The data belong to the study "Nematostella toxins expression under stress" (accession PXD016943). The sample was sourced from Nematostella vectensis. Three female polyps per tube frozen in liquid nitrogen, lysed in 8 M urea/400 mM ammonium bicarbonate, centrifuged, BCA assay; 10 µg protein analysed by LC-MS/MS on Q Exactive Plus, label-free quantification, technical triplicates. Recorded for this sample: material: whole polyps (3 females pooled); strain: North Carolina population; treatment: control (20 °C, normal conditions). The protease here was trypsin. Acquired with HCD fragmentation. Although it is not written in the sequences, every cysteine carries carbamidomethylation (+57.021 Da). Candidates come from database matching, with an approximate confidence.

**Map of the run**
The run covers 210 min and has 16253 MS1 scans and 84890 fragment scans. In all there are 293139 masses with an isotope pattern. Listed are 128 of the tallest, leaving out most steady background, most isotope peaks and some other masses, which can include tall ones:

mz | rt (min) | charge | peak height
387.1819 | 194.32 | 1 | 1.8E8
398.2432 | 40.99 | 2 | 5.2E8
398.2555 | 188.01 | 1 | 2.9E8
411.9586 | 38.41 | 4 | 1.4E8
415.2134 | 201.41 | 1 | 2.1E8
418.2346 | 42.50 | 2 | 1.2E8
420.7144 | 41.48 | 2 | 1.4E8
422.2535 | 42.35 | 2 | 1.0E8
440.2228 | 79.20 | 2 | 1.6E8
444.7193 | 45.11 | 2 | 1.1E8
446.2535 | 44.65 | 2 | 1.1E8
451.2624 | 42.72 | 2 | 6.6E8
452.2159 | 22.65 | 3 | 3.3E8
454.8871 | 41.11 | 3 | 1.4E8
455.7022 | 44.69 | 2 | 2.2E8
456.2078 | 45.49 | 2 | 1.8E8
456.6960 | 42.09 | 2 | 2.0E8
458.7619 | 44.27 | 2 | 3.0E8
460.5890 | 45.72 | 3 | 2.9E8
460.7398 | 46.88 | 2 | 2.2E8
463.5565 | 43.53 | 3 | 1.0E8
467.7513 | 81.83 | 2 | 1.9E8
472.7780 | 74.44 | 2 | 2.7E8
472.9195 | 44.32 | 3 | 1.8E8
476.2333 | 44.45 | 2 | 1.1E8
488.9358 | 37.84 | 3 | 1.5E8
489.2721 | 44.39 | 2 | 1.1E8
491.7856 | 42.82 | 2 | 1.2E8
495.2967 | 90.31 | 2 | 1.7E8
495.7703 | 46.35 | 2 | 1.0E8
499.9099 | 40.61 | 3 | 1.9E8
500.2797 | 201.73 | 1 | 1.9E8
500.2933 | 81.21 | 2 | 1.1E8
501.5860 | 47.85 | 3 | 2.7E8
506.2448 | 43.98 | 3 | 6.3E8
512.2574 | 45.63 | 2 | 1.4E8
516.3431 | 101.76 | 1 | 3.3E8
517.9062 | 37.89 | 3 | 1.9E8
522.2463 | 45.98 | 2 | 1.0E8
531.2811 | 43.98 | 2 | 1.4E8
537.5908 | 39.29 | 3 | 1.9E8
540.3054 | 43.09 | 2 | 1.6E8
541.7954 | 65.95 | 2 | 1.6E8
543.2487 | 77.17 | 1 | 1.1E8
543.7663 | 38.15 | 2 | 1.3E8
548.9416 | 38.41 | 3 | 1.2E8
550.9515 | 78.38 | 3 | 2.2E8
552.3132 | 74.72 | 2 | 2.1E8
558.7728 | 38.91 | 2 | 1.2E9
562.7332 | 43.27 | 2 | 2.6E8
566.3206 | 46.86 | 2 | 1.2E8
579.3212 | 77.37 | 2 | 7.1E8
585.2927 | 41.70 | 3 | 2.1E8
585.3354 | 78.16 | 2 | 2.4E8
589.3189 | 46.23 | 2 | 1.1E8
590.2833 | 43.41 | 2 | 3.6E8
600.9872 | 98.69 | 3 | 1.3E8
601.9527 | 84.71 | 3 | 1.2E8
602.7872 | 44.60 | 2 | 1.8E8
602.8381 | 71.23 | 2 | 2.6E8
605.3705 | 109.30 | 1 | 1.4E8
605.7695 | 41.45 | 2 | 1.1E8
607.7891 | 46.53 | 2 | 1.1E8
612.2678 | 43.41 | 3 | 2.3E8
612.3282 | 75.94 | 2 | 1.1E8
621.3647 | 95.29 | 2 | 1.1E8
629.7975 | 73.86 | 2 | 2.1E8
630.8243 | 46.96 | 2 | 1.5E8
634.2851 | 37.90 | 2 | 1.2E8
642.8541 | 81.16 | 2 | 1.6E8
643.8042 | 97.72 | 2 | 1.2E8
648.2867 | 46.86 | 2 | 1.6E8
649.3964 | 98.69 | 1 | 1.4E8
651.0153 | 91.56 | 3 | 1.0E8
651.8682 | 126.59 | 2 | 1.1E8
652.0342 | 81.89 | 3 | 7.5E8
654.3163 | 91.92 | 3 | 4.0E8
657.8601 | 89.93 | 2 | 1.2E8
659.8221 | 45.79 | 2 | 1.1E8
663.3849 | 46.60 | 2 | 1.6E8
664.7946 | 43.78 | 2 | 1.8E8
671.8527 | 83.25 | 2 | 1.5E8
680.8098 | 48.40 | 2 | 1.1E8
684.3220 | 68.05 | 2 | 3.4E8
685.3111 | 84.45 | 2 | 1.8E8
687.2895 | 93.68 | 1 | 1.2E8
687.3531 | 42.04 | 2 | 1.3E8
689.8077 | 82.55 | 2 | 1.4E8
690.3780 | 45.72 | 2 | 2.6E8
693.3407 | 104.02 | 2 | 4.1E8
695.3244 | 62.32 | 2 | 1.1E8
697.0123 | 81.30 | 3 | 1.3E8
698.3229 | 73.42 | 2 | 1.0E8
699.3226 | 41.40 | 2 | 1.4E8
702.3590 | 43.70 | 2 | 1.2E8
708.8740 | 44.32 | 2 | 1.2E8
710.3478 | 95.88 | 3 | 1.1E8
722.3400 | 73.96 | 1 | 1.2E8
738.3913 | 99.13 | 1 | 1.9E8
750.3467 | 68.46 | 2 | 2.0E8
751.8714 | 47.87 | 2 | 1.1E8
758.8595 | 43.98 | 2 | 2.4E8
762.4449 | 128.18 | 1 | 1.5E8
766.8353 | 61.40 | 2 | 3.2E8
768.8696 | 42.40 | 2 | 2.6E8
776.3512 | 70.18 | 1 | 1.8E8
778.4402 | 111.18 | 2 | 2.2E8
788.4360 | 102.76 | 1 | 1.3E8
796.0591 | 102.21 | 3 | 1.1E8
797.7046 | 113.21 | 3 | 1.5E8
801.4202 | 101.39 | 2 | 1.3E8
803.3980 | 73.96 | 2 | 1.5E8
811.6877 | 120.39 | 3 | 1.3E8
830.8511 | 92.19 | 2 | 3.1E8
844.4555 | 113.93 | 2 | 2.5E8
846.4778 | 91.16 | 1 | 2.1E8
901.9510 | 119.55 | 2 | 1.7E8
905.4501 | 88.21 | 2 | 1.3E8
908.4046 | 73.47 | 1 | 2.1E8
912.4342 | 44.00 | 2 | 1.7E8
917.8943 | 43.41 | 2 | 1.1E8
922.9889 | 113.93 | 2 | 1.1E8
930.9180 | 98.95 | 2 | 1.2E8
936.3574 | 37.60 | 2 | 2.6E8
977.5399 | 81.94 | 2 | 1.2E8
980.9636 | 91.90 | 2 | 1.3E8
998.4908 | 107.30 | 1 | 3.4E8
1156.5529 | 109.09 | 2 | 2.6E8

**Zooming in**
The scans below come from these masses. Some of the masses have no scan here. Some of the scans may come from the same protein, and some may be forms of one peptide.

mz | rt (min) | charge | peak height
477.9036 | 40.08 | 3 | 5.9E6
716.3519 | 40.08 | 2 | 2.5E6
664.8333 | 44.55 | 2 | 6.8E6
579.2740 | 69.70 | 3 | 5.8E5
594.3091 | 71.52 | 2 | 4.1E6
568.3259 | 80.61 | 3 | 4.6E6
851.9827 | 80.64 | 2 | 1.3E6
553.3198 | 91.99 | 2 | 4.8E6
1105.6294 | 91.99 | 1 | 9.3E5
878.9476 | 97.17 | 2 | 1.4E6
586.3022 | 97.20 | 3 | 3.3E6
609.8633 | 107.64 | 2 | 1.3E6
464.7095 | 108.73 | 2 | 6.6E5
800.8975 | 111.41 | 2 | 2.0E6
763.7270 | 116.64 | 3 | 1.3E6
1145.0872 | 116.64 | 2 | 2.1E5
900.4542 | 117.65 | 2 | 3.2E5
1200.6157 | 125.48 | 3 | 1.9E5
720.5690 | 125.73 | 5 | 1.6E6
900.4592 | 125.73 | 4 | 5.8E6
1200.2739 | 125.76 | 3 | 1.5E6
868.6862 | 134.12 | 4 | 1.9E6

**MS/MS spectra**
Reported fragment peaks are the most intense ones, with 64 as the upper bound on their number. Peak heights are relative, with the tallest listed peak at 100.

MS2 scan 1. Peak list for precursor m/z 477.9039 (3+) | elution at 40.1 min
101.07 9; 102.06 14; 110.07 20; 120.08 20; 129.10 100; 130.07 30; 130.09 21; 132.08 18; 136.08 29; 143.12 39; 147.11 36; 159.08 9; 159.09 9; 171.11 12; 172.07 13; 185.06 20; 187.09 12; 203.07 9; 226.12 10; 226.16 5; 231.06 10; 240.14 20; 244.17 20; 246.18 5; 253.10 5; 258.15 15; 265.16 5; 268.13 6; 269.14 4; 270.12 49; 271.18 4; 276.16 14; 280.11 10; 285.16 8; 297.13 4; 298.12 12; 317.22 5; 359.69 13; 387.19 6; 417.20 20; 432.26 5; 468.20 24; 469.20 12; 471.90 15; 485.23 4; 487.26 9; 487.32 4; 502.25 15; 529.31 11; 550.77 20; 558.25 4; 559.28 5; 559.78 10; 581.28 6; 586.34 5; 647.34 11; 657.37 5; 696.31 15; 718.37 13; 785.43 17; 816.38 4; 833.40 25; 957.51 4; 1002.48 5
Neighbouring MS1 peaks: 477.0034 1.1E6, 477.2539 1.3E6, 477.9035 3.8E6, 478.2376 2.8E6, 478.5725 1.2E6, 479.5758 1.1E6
Fragment annotation:
147.11: y1 +K
276.16: y2 +E
647.34: y5 +NKE
718.37: y6 +A
359.69: y6 2+
833.40: y7 +D
417.20: y7 2+
502.25: y9 2+ +GI
559.28: y10 2+ +N
129.10: y1-H2O
130.09: y1-NH3
258.15: y2-H2O
130.07: y2-NH3 2+
387.19: y3-H2O
816.38: y7-NH3
550.77: y10-NH3 2+
297.13: b2-H2O
298.12: b2-NH3
468.20: b4-H2O
581.28: b5-H2O
696.31: b6-H2O
101.07: a1
471.90: precursor-H2O 3+
285.16: int. NGI
102.06: immonium E
159.09: immonium W
Rank 1: QWNGIDANKEEK
Confidence in the match: very strong, 99%
Protein: Gelsolin-like domain-containing protein (NEMVEDRAFT_v1g243391, A7S7K4)

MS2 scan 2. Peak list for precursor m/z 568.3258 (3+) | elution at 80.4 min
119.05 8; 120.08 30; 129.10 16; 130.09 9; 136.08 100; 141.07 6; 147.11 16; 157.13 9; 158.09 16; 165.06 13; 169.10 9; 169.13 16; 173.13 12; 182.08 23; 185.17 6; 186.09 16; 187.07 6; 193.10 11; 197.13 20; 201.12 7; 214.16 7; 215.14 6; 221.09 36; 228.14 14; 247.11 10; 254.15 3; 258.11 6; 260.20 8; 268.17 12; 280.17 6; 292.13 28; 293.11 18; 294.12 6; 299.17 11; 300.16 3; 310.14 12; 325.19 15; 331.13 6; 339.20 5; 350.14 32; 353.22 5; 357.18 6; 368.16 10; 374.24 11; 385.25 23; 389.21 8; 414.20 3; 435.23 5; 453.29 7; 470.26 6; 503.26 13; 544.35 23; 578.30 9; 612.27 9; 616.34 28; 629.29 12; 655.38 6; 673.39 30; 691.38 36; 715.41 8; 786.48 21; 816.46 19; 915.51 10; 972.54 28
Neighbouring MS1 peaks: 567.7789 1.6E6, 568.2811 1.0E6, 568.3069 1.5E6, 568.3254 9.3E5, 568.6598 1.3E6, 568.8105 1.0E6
Fragment annotation:
147.11: y1 +K
389.21: y4 +GGQ
503.26: y5 +N
616.34: y6 +I
715.41: y7 +V
816.46: y8 +T
368.16: b3 +TEH
578.30: b5 +PL
691.38: b6 +L
129.10: y1-H2O
130.09: y1-NH3
Rank 1: TEHPLLPVTVINGGQK
Confidence in the match: very strong, 99%
Protein: Gelsolin-like domain-containing protein (NEMVEDRAFT_v1g243391, A7S7K4)

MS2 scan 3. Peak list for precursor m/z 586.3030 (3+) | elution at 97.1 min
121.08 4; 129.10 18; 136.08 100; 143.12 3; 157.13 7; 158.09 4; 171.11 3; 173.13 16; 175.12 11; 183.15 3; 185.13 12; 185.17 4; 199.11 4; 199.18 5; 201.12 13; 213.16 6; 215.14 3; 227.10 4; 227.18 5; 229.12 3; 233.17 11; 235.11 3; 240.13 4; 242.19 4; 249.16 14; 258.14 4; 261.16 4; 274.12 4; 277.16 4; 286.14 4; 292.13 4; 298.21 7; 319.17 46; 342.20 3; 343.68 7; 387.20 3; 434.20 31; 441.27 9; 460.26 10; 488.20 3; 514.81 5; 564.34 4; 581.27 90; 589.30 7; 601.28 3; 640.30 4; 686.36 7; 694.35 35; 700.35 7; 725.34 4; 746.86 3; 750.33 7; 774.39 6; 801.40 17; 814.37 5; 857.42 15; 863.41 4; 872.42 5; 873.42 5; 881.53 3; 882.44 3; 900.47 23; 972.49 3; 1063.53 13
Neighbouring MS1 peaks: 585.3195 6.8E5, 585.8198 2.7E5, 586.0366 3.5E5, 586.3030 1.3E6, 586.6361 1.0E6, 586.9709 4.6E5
Fragment annotation:
175.12: y1 +R
319.17: y3 +SG
434.20: y4 +D
581.27: y5 +F
694.35: y6 +I
857.42: y7 +Y
201.12: b2 +SL
801.40: b7
900.47: b8 +V
1063.53: b9 +Y
158.09: y1-NH3
173.13: a2
199.18: int. LL-CO
227.18: int. LL
233.17: int. IF-CO
240.13: int. KE-H2O
242.19: int. LK
249.16: int. YI-CO
258.14: int. KE
261.16: int. IF
277.16: int. YI
488.20: int. KEDD
136.08: immonium Y
Rank 1: SLLKEDDVYIFDSGR
Confidence in the match: very strong, 99%
Protein: Gelsolin-like domain-containing protein (NEMVEDRAFT_v1g243391, A7S7K4)

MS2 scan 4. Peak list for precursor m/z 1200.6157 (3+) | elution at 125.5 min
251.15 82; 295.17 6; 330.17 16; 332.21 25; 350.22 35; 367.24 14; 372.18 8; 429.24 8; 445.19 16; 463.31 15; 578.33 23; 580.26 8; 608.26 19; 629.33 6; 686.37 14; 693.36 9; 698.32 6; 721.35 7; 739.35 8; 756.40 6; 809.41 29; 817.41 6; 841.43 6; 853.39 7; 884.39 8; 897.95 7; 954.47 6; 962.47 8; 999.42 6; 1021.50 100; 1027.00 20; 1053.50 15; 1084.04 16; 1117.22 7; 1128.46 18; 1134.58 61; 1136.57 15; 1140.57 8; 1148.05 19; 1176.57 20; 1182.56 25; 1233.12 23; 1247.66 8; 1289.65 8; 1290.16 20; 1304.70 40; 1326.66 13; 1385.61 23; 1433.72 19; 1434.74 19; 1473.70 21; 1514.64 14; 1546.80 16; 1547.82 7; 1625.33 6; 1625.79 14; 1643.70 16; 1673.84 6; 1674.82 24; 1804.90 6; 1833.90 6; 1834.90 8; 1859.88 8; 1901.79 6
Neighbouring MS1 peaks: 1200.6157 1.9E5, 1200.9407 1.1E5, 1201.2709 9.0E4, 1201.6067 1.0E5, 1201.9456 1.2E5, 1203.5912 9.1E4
Fragment annotation:
809.41: y7
1021.50: y9 +PD
1134.58: y10 +L
1247.66: y11 +I
1304.70: y12 +G
1433.72: y13 +E
1546.80: y14 +L
1804.90: y16 +EE
1674.82: y29 2+
251.15: b2 +HI
350.22: b3 +V
463.31: b4 +L
578.33: b5 +D
693.36: b6 +D
853.39: b7 +C
1053.50: b9 +TV
1182.56: b10 +E
841.43: b14 2+
897.95: b15 2+ +L
962.47: b16 2+ +E
1027.00: b17 2+ +E
1148.05: b19 2+ +LE
1176.57: b20 2+ +G
1233.12: b21 2+ +I
1289.65: b22 2+ +L
1136.57: y20-NH3 2+
332.21: b3-H2O
330.17: int. TVE
372.18: int. IEE
1290.16: b22 2+ isotope
Rank 1: HIVLDDCTVEKIEELEELEGILPDGENSFKK via the M+1 peak
Confidence in the match: very strong, 99%
Protein: Gelsolin-like domain-containing protein (NEMVEDRAFT_v1g243391, A7S7K4)

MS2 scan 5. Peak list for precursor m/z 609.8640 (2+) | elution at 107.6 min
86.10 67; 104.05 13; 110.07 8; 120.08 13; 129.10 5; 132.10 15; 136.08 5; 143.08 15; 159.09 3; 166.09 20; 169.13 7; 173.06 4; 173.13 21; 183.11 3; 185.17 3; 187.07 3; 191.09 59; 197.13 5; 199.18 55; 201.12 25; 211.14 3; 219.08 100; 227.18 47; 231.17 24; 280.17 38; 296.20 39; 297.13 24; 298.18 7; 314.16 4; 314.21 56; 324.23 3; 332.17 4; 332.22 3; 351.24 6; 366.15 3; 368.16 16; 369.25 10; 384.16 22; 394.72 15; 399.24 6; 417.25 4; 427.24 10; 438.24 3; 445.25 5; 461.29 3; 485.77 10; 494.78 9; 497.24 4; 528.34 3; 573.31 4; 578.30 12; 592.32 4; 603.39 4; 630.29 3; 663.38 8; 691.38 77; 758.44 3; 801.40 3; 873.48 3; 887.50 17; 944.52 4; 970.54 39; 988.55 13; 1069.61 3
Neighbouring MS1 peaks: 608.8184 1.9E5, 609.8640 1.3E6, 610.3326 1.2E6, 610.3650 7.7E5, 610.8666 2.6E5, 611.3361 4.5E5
Against scan 2, the neutral mass is about 484.24 Da lighter. Recurring here: that scan's b3, b5 and b6. Moved by the same mass: that scan's y6 to 132.10 (y1 here), y7 to 231.17 (y2 here), y8 to 332.22 (y3 here).
Fragment annotation:
132.10: y1 +I
231.17: y2 +V
332.22: y3 +T
528.34: y5 +PV
368.16: b3 +TEH
578.30: b5 +PL
691.38: b6 +L
394.72: b7 2+ +P
887.50: b8 +V
988.55: b9 +T
494.78: b9 2+
314.21: y3-H2O
970.54: b9-H2O
485.77: b9-H2O 2+
1069.61: b10-H2O
663.38: a6
280.17: int. PVT-H2O
298.18: int. PVT
324.23: int. PLL
461.29: int. HPLL
86.10: immonium L/I
110.07: immonium H
Rank 1: TEHPLLPVTVI
Confidence in the match: very strong, 99%
Protein: Gelsolin-like domain-containing protein (NEMVEDRAFT_v1g243391, A7S7K4)

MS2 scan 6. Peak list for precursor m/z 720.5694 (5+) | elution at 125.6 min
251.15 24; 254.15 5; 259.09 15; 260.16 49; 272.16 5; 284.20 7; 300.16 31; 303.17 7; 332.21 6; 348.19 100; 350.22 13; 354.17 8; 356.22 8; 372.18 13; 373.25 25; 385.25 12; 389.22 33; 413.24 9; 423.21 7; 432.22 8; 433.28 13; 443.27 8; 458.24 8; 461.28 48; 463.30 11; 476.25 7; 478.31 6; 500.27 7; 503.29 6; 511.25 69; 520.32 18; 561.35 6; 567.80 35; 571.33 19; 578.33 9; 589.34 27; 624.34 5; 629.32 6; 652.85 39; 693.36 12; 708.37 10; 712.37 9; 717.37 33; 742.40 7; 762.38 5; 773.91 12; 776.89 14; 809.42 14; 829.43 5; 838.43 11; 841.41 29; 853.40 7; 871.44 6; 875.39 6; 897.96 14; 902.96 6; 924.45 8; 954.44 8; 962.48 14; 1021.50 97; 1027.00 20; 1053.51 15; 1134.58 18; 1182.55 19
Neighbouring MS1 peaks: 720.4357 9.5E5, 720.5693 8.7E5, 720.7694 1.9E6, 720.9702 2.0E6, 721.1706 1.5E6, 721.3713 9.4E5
Fragment annotation:
809.42: y7
924.45: y8 +D
1021.50: y9 +P
511.25: y9 2+
1134.58: y10 +L
567.80: y10 2+
624.34: y11 2+ +I
652.85: y12 2+ +G
717.37: y13 2+ +E
773.91: y14 2+ +L
838.43: y15 2+ +E
902.96: y16 2+ +E
251.15: b2 +HI
350.22: b3 +V
463.30: b4 +L
578.33: b5 +D
693.36: b6 +D
853.40: b7 +C
954.44: b8 +T
1053.51: b9 +V
1182.55: b10 +E
712.37: b12 2+ +KI
776.89: b13 2+ +E
841.41: b14 2+ +E
897.96: b15 2+ +L
962.48: b16 2+ +E
1027.00: b17 2+ +E
303.17: y5-H2O 2+
708.37: y13-H2O 2+
829.43: y15-H2O 2+
332.21: b3-H2O
259.09: int. EE
284.20: int. GIL
300.16: int. LEG
354.17: int. IEE-H2O
372.18: int. IEE
413.24: int. LEGI
500.27: int. EKIE
Rank 1: HIVLDDCTVEKIEELEELEGILPDGENSFKK
Confidence in the match: very strong, 99%
Protein: Gelsolin-like domain-containing protein (NEMVEDRAFT_v1g243391, A7S7K4)

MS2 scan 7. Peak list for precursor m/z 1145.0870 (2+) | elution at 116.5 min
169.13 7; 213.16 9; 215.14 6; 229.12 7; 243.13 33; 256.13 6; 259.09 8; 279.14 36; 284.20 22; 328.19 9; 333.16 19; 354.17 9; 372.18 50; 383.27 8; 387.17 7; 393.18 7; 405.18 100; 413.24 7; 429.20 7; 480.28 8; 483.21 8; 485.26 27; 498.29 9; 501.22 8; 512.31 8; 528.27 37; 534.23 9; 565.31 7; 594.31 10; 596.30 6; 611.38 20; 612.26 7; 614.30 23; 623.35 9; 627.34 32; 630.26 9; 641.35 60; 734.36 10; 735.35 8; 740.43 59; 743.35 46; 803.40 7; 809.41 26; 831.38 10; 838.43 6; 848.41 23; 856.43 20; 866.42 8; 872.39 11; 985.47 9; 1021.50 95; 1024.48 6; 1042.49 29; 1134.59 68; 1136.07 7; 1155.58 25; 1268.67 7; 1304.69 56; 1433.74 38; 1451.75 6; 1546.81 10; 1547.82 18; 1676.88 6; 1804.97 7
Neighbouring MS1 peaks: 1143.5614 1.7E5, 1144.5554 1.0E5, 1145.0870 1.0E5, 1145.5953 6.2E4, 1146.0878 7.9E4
Relative to scan 6, this peptide measures about 1309.65 Da lighter. Shared peaks include scan 6's y7, y9, y10 and y15 2+.
Fragment annotation:
623.35: y5
809.41: y7 +GE
1021.50: y9 +PD
1134.59: y10 +L
1304.69: y12 +GI
1433.74: y13 +E
1546.81: y14 +L
838.43: y15 2+ +E
243.13: b2 +IE
372.18: b3 +E
485.26: b4 +L
614.30: b5 +E
743.35: b6 +E
856.43: b7 +L
985.47: b8 +E
1042.49: b9 +G
1155.58: b10 +I
1268.67: b11 +L
354.17: b3-H2O
596.30: b5-H2O
1024.48: b9-H2O
215.14: a2
1136.07: precursor-H2O 2+
259.09: int. EE
284.20: int. GIL
413.24: int. LEGI
501.22: int. EELE
1547.82: y14 isotope
Rank 1: IEELEELEGILPDGENSFKK
Confidence in the match: very strong, 99%
Protein: Gelsolin-like domain-containing protein (NEMVEDRAFT_v1g243391, A7S7K4)

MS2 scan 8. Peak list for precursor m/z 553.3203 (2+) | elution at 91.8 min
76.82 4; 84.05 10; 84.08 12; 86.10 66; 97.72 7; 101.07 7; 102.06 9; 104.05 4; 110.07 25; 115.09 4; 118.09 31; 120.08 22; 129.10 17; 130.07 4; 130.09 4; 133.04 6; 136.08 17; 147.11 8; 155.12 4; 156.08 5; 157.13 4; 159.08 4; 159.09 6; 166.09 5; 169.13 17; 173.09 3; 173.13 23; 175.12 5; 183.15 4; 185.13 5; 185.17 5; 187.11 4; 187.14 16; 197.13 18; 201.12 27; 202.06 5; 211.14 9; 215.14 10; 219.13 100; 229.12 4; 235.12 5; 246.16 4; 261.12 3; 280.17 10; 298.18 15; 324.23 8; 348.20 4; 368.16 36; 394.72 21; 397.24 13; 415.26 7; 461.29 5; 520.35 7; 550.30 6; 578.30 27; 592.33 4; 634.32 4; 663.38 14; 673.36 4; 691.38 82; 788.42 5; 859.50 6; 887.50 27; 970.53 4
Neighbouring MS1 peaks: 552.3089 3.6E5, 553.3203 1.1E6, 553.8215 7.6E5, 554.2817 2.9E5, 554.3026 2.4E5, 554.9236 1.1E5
Compared with scan 5, this peptide measures about 113.09 Da lighter. The peaks in common include that scan's b3, b5, b6, b7 2+ and b8. Shifted by that mass: scan 5's y2 to 118.09 (y1 here), y3 to 219.13 (y2 here), y5 to 415.26 (y4 here).
Fragment annotation:
118.09: y1 +V
219.13: y2 +T
415.26: y4 +PV
368.16: b3 +TEH
578.30: b5 +PL
691.38: b6 +L
394.72: b7 2+ +P
887.50: b8 +V
201.12: y2-H2O
397.24: y4-H2O
970.53: b9-H2O
550.30: a5
663.38: a6
169.13: int. PV-CO
183.15: int. PL-CO
197.13: int. PV
211.14: int. PL
235.12: int. HP
280.17: int. PVT-H2O
298.18: int. PVT
324.23: int. PLL
348.20: int. HPL
461.29: int. HPLL
520.35: int. PLLPV
84.05: immonium E-H2O
86.10: immonium L/I
102.06: immonium E
110.07: immonium H
Rank 1: TEHPLLPVTV
Confidence in the match: very strong, 99%
Protein: Gelsolin-like domain-containing protein (NEMVEDRAFT_v1g243391, A7S7K4)

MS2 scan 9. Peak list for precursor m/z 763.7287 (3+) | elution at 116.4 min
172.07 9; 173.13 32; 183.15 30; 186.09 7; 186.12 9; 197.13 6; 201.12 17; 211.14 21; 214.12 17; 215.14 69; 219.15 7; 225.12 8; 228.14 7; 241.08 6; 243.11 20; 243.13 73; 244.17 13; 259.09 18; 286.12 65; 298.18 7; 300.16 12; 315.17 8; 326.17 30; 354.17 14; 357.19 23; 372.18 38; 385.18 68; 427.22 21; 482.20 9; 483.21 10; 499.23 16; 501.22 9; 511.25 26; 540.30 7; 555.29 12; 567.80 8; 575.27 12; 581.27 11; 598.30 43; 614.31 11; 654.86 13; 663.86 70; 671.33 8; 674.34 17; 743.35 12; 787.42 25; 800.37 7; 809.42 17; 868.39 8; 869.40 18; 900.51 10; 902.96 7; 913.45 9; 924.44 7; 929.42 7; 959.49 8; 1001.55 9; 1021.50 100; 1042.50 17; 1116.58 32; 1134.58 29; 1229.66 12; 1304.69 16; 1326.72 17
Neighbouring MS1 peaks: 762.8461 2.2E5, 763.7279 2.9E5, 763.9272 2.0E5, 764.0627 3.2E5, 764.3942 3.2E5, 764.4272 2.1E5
The same neutral mass as scan 7, in a different charge state and at about the same time. Shared peaks include scan 7's b3, b5, b6, b9, y7, y9, y10 and y12.
Fragment annotation:
809.42: y7
924.44: y8 +D
1021.50: y9 +P
511.25: y9 2+
1134.58: y10 +L
567.80: y10 2+
1304.69: y12 +GI
902.96: y16 2+
959.49: y17 2+ +L
243.13: b2 +IE
372.18: b3 +E
614.31: b5 +LE
743.35: b6 +E
1042.50: b9 +LEG
1116.58: y10-H2O
1229.66: y11-H2O
225.12: b2-H2O
354.17: b3-H2O
215.14: a2
300.16: int. LEG
326.17: int. LPD
501.22: int. EELE
Rank 1: IEELEELEGILPDGENSFKK
Confidence in the match: very strong, 99%
Protein: Gelsolin-like domain-containing protein (NEMVEDRAFT_v1g243391, A7S7K4)

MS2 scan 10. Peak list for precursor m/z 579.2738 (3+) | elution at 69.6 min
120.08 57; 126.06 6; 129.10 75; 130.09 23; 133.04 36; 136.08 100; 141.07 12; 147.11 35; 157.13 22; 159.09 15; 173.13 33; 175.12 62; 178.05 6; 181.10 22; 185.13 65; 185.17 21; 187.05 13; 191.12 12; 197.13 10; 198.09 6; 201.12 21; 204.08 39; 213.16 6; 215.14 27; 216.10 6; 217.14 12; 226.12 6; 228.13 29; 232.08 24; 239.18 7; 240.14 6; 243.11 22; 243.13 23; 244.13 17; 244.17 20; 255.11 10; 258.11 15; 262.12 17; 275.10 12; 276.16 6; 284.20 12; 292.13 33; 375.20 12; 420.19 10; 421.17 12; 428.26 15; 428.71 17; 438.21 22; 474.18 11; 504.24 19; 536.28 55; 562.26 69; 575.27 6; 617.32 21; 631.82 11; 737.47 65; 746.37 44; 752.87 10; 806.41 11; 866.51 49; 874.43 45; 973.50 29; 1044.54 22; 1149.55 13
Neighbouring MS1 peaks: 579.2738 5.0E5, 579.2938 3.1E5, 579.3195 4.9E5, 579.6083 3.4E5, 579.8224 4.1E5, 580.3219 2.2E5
Fragment annotation:
147.11: y1 +K
276.16: y2 +E
806.41: y6
1149.55: y9 +EDV
575.27: y9 2+
631.82: y10 2+ +I
752.87: y12 2+ +NQ
232.08: b2 +CA
474.18: b4 +NQ
129.10: y1-H2O
130.09: y1-NH3
133.04: a1
204.08: a2
Rank 1: CANQIEDVCKEIEK
Confidence in the match: strong, 90%
Protein: Dynamin N-terminal domain-containing protein (NEMVEDRAFT_v1g171246, A7SJH7)
Looks chimeric with: IAVQELEEAR (2+, m/z 579.32): y1 175.12, b2 185.13, b3 284.20, y3 375.20, y4 504.24, y5 617.32, y6 746.37, y7 874.43, y8 973.50, y9 1044.54

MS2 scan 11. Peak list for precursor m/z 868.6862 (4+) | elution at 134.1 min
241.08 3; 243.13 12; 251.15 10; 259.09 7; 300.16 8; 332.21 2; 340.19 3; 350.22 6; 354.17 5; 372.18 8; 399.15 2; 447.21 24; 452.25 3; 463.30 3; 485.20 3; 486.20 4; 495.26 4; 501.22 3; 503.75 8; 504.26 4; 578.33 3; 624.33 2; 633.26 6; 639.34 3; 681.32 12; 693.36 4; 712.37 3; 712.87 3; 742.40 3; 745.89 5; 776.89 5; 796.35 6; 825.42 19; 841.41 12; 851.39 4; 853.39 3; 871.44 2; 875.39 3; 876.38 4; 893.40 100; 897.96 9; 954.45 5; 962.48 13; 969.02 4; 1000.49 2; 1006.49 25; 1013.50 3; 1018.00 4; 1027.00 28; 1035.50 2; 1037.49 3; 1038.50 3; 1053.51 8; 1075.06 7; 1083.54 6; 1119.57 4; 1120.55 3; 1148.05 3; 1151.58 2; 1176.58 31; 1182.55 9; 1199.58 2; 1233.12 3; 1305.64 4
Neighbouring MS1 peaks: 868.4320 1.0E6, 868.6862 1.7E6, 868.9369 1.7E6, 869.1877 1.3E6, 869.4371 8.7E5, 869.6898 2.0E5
Fragment annotation:
495.26: y4
681.32: y6 +GE
796.35: y7 +D
893.40: y8 +P
447.21: y8 2+
1006.49: y9 +L
503.75: y9 2+
1119.57: y10 +I
1305.64: y12 +EG
251.15: b2 +HI
350.22: b3 +V
463.30: b4 +L
578.33: b5 +D
693.36: b6 +D
853.39: b7 +C
954.45: b8 +T
1053.51: b9 +V
1182.55: b10 +E
712.37: b12 2+ +KI
776.89: b13 2+ +E
841.41: b14 2+ +E
897.96: b15 2+ +L
962.48: b16 2+ +E
1027.00: b17 2+ +E
1083.54: b18 2+ +L
1148.05: b19 2+ +E
1233.12: b21 2+ +GI
875.39: y8-H2O
876.38: y8-NH3
332.21: b3-H2O
1035.50: b9-H2O
1018.00: b17-H2O 2+
241.08: int. EE-H2O
243.13: int. IE
259.09: int. EE
300.16: int. LEG
354.17: int. IEE-H2O
372.18: int. IEE
399.15: int. PDGE
501.22: int. EELE
712.87: b12 2+ isotope
Rank 1: HIVLDDCTVEKIEELEELEGILPDGENSFK via the M+1 peak
Confidence in the match: very strong, 99%
Protein: Gelsolin-like domain-containing protein (NEMVEDRAFT_v1g243391, A7S7K4)

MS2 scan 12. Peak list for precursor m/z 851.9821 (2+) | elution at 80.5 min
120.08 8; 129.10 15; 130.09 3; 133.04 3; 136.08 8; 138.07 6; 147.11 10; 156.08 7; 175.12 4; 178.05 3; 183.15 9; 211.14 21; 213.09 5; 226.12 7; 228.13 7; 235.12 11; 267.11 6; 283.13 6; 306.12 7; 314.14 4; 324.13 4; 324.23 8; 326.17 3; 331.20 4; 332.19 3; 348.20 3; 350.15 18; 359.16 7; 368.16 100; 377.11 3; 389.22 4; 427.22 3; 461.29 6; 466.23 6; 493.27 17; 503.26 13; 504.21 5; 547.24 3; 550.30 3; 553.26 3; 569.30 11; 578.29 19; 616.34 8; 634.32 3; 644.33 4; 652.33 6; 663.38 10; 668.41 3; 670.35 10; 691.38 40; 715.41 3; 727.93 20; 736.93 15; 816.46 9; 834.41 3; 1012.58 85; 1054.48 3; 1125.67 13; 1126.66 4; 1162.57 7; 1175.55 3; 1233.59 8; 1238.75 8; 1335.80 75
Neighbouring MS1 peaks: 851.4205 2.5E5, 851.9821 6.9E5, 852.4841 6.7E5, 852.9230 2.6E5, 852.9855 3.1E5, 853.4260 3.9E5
The same neutral mass as scan 2, in a different charge state and at about the same time. The peaks in common include scan 2's b5, b6, y1, y4, y5, y6, y7 and y8.
Fragment annotation:
147.11: y1 +K
332.19: y3 +GQ
389.22: y4 +G
503.26: y5 +N
616.34: y6 +I
715.41: y7 +V
816.46: y8 +T
1012.58: y10 +PV
1125.67: y11 +L
1238.75: y12 +L
1335.80: y13 +P
668.41: y13 2+
736.93: y14 2+ +H
368.16: b3 +TEH
578.29: b5 +PL
691.38: b6 +L
129.10: y1-H2O
130.09: y1-NH3
727.93: y14-H2O 2+
213.09: b2-H2O
350.15: b3-H2O
550.30: a5
663.38: a6
183.15: int. PL-CO
211.14: int. PL
228.13: int. IN
235.12: int. HP
267.11: int. EH
324.23: int. PLL
348.20: int. HPL
461.29: int. HPLL
Rank 1: TEHPLLPVTVINGGQK
Confidence in the match: very strong, 99%
Protein: Gelsolin-like domain-containing protein (NEMVEDRAFT_v1g243391, A7S7K4)

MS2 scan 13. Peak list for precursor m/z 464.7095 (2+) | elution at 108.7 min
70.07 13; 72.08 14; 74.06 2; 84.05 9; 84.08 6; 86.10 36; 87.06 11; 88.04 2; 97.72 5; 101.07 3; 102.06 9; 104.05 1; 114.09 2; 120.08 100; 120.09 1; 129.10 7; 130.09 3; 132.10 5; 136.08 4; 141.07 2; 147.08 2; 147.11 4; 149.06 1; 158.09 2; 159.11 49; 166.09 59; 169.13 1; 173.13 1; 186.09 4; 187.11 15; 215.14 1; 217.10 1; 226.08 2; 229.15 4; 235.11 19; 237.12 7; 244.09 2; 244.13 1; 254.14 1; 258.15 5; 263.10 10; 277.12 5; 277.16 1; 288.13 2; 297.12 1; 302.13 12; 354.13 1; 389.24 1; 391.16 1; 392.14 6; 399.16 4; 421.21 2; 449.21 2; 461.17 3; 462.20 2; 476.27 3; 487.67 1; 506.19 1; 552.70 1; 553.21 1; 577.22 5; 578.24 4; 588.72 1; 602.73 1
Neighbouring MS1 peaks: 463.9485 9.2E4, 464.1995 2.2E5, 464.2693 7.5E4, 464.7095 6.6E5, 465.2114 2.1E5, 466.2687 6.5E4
Fragment annotation:
166.09: y1 +F
237.12: y2 +A
187.11: b2 +SV
302.13: b3 +D
449.21: b4 +F
462.20: y4-H2O
159.11: a2
421.21: a4
158.09: int. NA-CO
186.09: int. NA
226.08: int. EN-H2O
235.11: int. DF-CO
244.09: int. EN
263.10: int. DF
277.12: int. FE
391.16: int. FEN
392.14: int. DFE
506.19: int. DFEN
72.08: immonium V
84.05: immonium E-H2O
87.06: immonium N
88.04: immonium D
102.06: immonium E
120.08: immonium F
Rank 1: SVDFENAF
Confidence in the match: very strong, 98%
Protein: Gelsolin-like domain-containing protein (NEMVEDRAFT_v1g243391, A7S7K4)

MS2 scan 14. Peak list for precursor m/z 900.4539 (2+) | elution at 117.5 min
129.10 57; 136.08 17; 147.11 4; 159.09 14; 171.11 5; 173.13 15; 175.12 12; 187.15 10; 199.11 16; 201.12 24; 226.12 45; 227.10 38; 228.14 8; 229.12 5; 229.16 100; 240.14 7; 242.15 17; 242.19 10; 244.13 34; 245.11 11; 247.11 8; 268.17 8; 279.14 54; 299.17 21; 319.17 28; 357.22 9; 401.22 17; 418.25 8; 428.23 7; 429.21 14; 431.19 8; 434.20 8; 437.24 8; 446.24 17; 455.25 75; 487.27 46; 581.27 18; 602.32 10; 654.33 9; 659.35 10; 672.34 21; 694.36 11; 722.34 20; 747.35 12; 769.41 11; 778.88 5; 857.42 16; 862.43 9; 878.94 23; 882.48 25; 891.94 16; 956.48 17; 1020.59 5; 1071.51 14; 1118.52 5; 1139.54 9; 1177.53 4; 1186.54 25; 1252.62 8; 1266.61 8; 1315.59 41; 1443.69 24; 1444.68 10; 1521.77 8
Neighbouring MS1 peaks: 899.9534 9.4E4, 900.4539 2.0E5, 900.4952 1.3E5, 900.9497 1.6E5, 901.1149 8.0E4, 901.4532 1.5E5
Relative to scan 3, this peptide measures about 43.01 Da heavier. The peaks in common include that scan's y1, y3, y4, y5, y6 and y7. Shifted by that mass: that scan's b2 to 244.13.
Fragment annotation:
175.12: y1 +R
319.17: y3 +SG
434.20: y4 +D
581.27: y5 +F
694.36: y6 +I
857.42: y7 +Y
429.21: y7 2+
956.48: y8 +V
1071.51: y9 +D
1186.54: y10 +D
1315.59: y11 +E
1443.69: y12 +K
722.34: y12 2+
778.88: y13 2+ +L
244.13: b2 +[+43.0058]-SL
357.22: b3 +L
226.12: b2-H2O
891.94: precursor-NH3 2+
136.08: immonium Y
Rank 1: [+43.0058]-SLLKEDDVYIFDSGR
Confidence in the match: strong, 90%
Protein: Gelsolin-like domain-containing protein (NEMVEDRAFT_v1g243391, A7S7K4)

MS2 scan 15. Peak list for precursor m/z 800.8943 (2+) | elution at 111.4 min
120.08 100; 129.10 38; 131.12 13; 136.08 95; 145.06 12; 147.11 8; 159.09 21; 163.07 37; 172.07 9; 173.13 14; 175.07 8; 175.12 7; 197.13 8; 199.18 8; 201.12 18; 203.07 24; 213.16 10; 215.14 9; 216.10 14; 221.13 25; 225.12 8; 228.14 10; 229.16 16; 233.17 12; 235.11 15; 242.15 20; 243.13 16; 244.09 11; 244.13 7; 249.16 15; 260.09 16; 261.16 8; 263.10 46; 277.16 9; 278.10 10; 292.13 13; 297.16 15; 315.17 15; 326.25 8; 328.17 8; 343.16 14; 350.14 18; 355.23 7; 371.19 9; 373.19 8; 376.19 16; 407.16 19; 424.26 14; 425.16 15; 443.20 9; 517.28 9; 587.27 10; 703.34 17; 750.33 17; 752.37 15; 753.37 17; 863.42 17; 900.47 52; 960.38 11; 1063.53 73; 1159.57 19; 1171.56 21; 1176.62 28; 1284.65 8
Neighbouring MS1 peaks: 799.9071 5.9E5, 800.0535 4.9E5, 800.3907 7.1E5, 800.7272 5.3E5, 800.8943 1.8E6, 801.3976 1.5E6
Relative to scan 3, this peptide measures about 156.11 Da lighter. Shared peaks include scan 3's b2, b8 and b9. Shifted by that mass: that scan's y4 to 278.10 (y3 here).
Fragment annotation:
163.07: y2 +SG
278.10: y3 +D
201.12: b2 +SL
900.47: b8
1063.53: b9 +Y
1176.62: b10 +I
145.06: y2-H2O
260.09: y3-H2O
407.16: y4-H2O
173.13: a2
175.07: int. DS-CO
203.07: int. DS
233.17: int. IF-CO
235.11: int. FD-CO
249.16: int. YI-CO
261.16: int. IF
263.10: int. FD
277.16: int. YI
350.14: int. FDS
376.19: int. IFD
120.08: immonium F
136.08: immonium Y
Rank 1: SLLKEDDVYIFDSG
Confidence in the match: strong, 85%
Protein: Gelsolin-like domain-containing protein (NEMVEDRAFT_v1g243391, A7S7K4)

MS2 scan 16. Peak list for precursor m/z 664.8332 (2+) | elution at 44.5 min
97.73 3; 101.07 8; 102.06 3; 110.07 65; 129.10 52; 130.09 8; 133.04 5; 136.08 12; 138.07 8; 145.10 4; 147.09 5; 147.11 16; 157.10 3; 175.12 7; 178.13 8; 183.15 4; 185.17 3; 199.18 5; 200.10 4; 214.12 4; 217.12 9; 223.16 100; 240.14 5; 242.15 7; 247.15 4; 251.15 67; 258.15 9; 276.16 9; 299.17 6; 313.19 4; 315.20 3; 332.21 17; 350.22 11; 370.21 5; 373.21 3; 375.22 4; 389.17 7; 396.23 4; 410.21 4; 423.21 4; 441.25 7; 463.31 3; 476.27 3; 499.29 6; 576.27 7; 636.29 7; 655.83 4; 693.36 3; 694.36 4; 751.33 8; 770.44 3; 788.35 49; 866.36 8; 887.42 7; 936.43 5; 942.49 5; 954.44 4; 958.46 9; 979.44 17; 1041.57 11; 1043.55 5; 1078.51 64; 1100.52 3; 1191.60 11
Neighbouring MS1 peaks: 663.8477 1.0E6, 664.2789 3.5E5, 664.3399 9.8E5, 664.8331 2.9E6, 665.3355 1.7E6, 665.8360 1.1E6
Against scan 6, the neutral mass is about 2270.16 Da lighter. Shared peaks include that scan's b2, b3, b4, b6 and b8.
Fragment annotation:
147.11: y1 +K
276.16: y2 +E
375.22: y3 +V
476.27: y4 +T
751.33: y6 +DC
866.36: y7 +D
979.44: y8 +L
1078.51: y9 +V
1191.60: y10 +I
251.15: b2 +HI
350.22: b3 +V
463.31: b4 +L
693.36: b6 +DD
954.44: b8 +CT
129.10: y1-H2O
130.09: y1-NH3
258.15: y2-H2O
332.21: b3-H2O
936.43: b8-H2O
223.16: a2
102.06: immonium E
110.07: immonium H
133.04: immonium C(cam)
Rank 1: HIVLDDCTVEK
Confidence in the match: very strong, 99%
Protein: Gelsolin-like domain-containing protein (NEMVEDRAFT_v1g243391, A7S7K4)

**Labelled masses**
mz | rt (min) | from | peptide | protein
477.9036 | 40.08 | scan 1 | QWNGIDANKEEK | Gelsolin-like domain-containing protein (A7S7K4)
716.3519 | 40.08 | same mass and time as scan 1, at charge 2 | QWNGIDANKEEK | Gelsolin-like domain-containing protein (A7S7K4)
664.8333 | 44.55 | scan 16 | HIVLDDCTVEK | Gelsolin-like domain-containing protein (A7S7K4)
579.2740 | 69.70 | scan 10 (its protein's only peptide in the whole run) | CANQIEDVCKEIEK | Dynamin N-terminal domain-containing protein (A7SJH7) (rests on one peptide)
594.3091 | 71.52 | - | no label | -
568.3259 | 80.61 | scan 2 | TEHPLLPVTVINGGQK | Gelsolin-like domain-containing protein (A7S7K4)
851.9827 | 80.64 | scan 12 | TEHPLLPVTVINGGQK | Gelsolin-like domain-containing protein (A7S7K4)
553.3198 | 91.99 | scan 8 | TEHPLLPVTV | Gelsolin-like domain-containing protein (A7S7K4)
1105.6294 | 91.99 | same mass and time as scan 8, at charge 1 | TEHPLLPVTV | Gelsolin-like domain-containing protein (A7S7K4)
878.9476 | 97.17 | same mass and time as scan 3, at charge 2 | SLLKEDDVYIFDSGR | Gelsolin-like domain-containing protein (A7S7K4)
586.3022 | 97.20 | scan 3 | SLLKEDDVYIFDSGR | Gelsolin-like domain-containing protein (A7S7K4)
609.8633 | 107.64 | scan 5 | TEHPLLPVTVI | Gelsolin-like domain-containing protein (A7S7K4)
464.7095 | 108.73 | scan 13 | SVDFENAF | Gelsolin-like domain-containing protein (A7S7K4)
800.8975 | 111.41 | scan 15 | SLLKEDDVYIFDSG | Gelsolin-like domain-containing protein (A7S7K4)
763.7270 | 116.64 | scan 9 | IEELEELEGILPDGENSFKK | Gelsolin-like domain-containing protein (A7S7K4)
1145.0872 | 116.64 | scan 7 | IEELEELEGILPDGENSFKK | Gelsolin-like domain-containing protein (A7S7K4)
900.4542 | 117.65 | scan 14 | [+43.0058]-SLLKEDDVYIFDSGR | Gelsolin-like domain-containing protein (A7S7K4)
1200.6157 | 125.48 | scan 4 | HIVLDDCTVEKIEELEELEGILPDGENSFKK via the M+1 peak | Gelsolin-like domain-containing protein (A7S7K4)
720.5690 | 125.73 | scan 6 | HIVLDDCTVEKIEELEELEGILPDGENSFKK | Gelsolin-like domain-containing protein (A7S7K4)
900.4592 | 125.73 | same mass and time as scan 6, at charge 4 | HIVLDDCTVEKIEELEELEGILPDGENSFKK | Gelsolin-like domain-containing protein (A7S7K4)
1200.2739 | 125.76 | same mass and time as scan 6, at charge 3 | HIVLDDCTVEKIEELEELEGILPDGENSFKK | Gelsolin-like domain-containing protein (A7S7K4)
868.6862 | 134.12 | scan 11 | HIVLDDCTVEKIEELEELEGILPDGENSFK via the M+1 peak | Gelsolin-like domain-containing protein (A7S7K4)

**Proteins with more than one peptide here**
- Scans 1, 2, 3, 4, 5, 6, 7, 8, 9, 11, 12, 13, 14, 15 and 16: 11 peptides of Gelsolin-like domain-containing protein (NEMVEDRAFT_v1g243391, A7S7K4). These scans cover residues 204-215, 235-265, 300-314 and 343-366 of its 366 residues.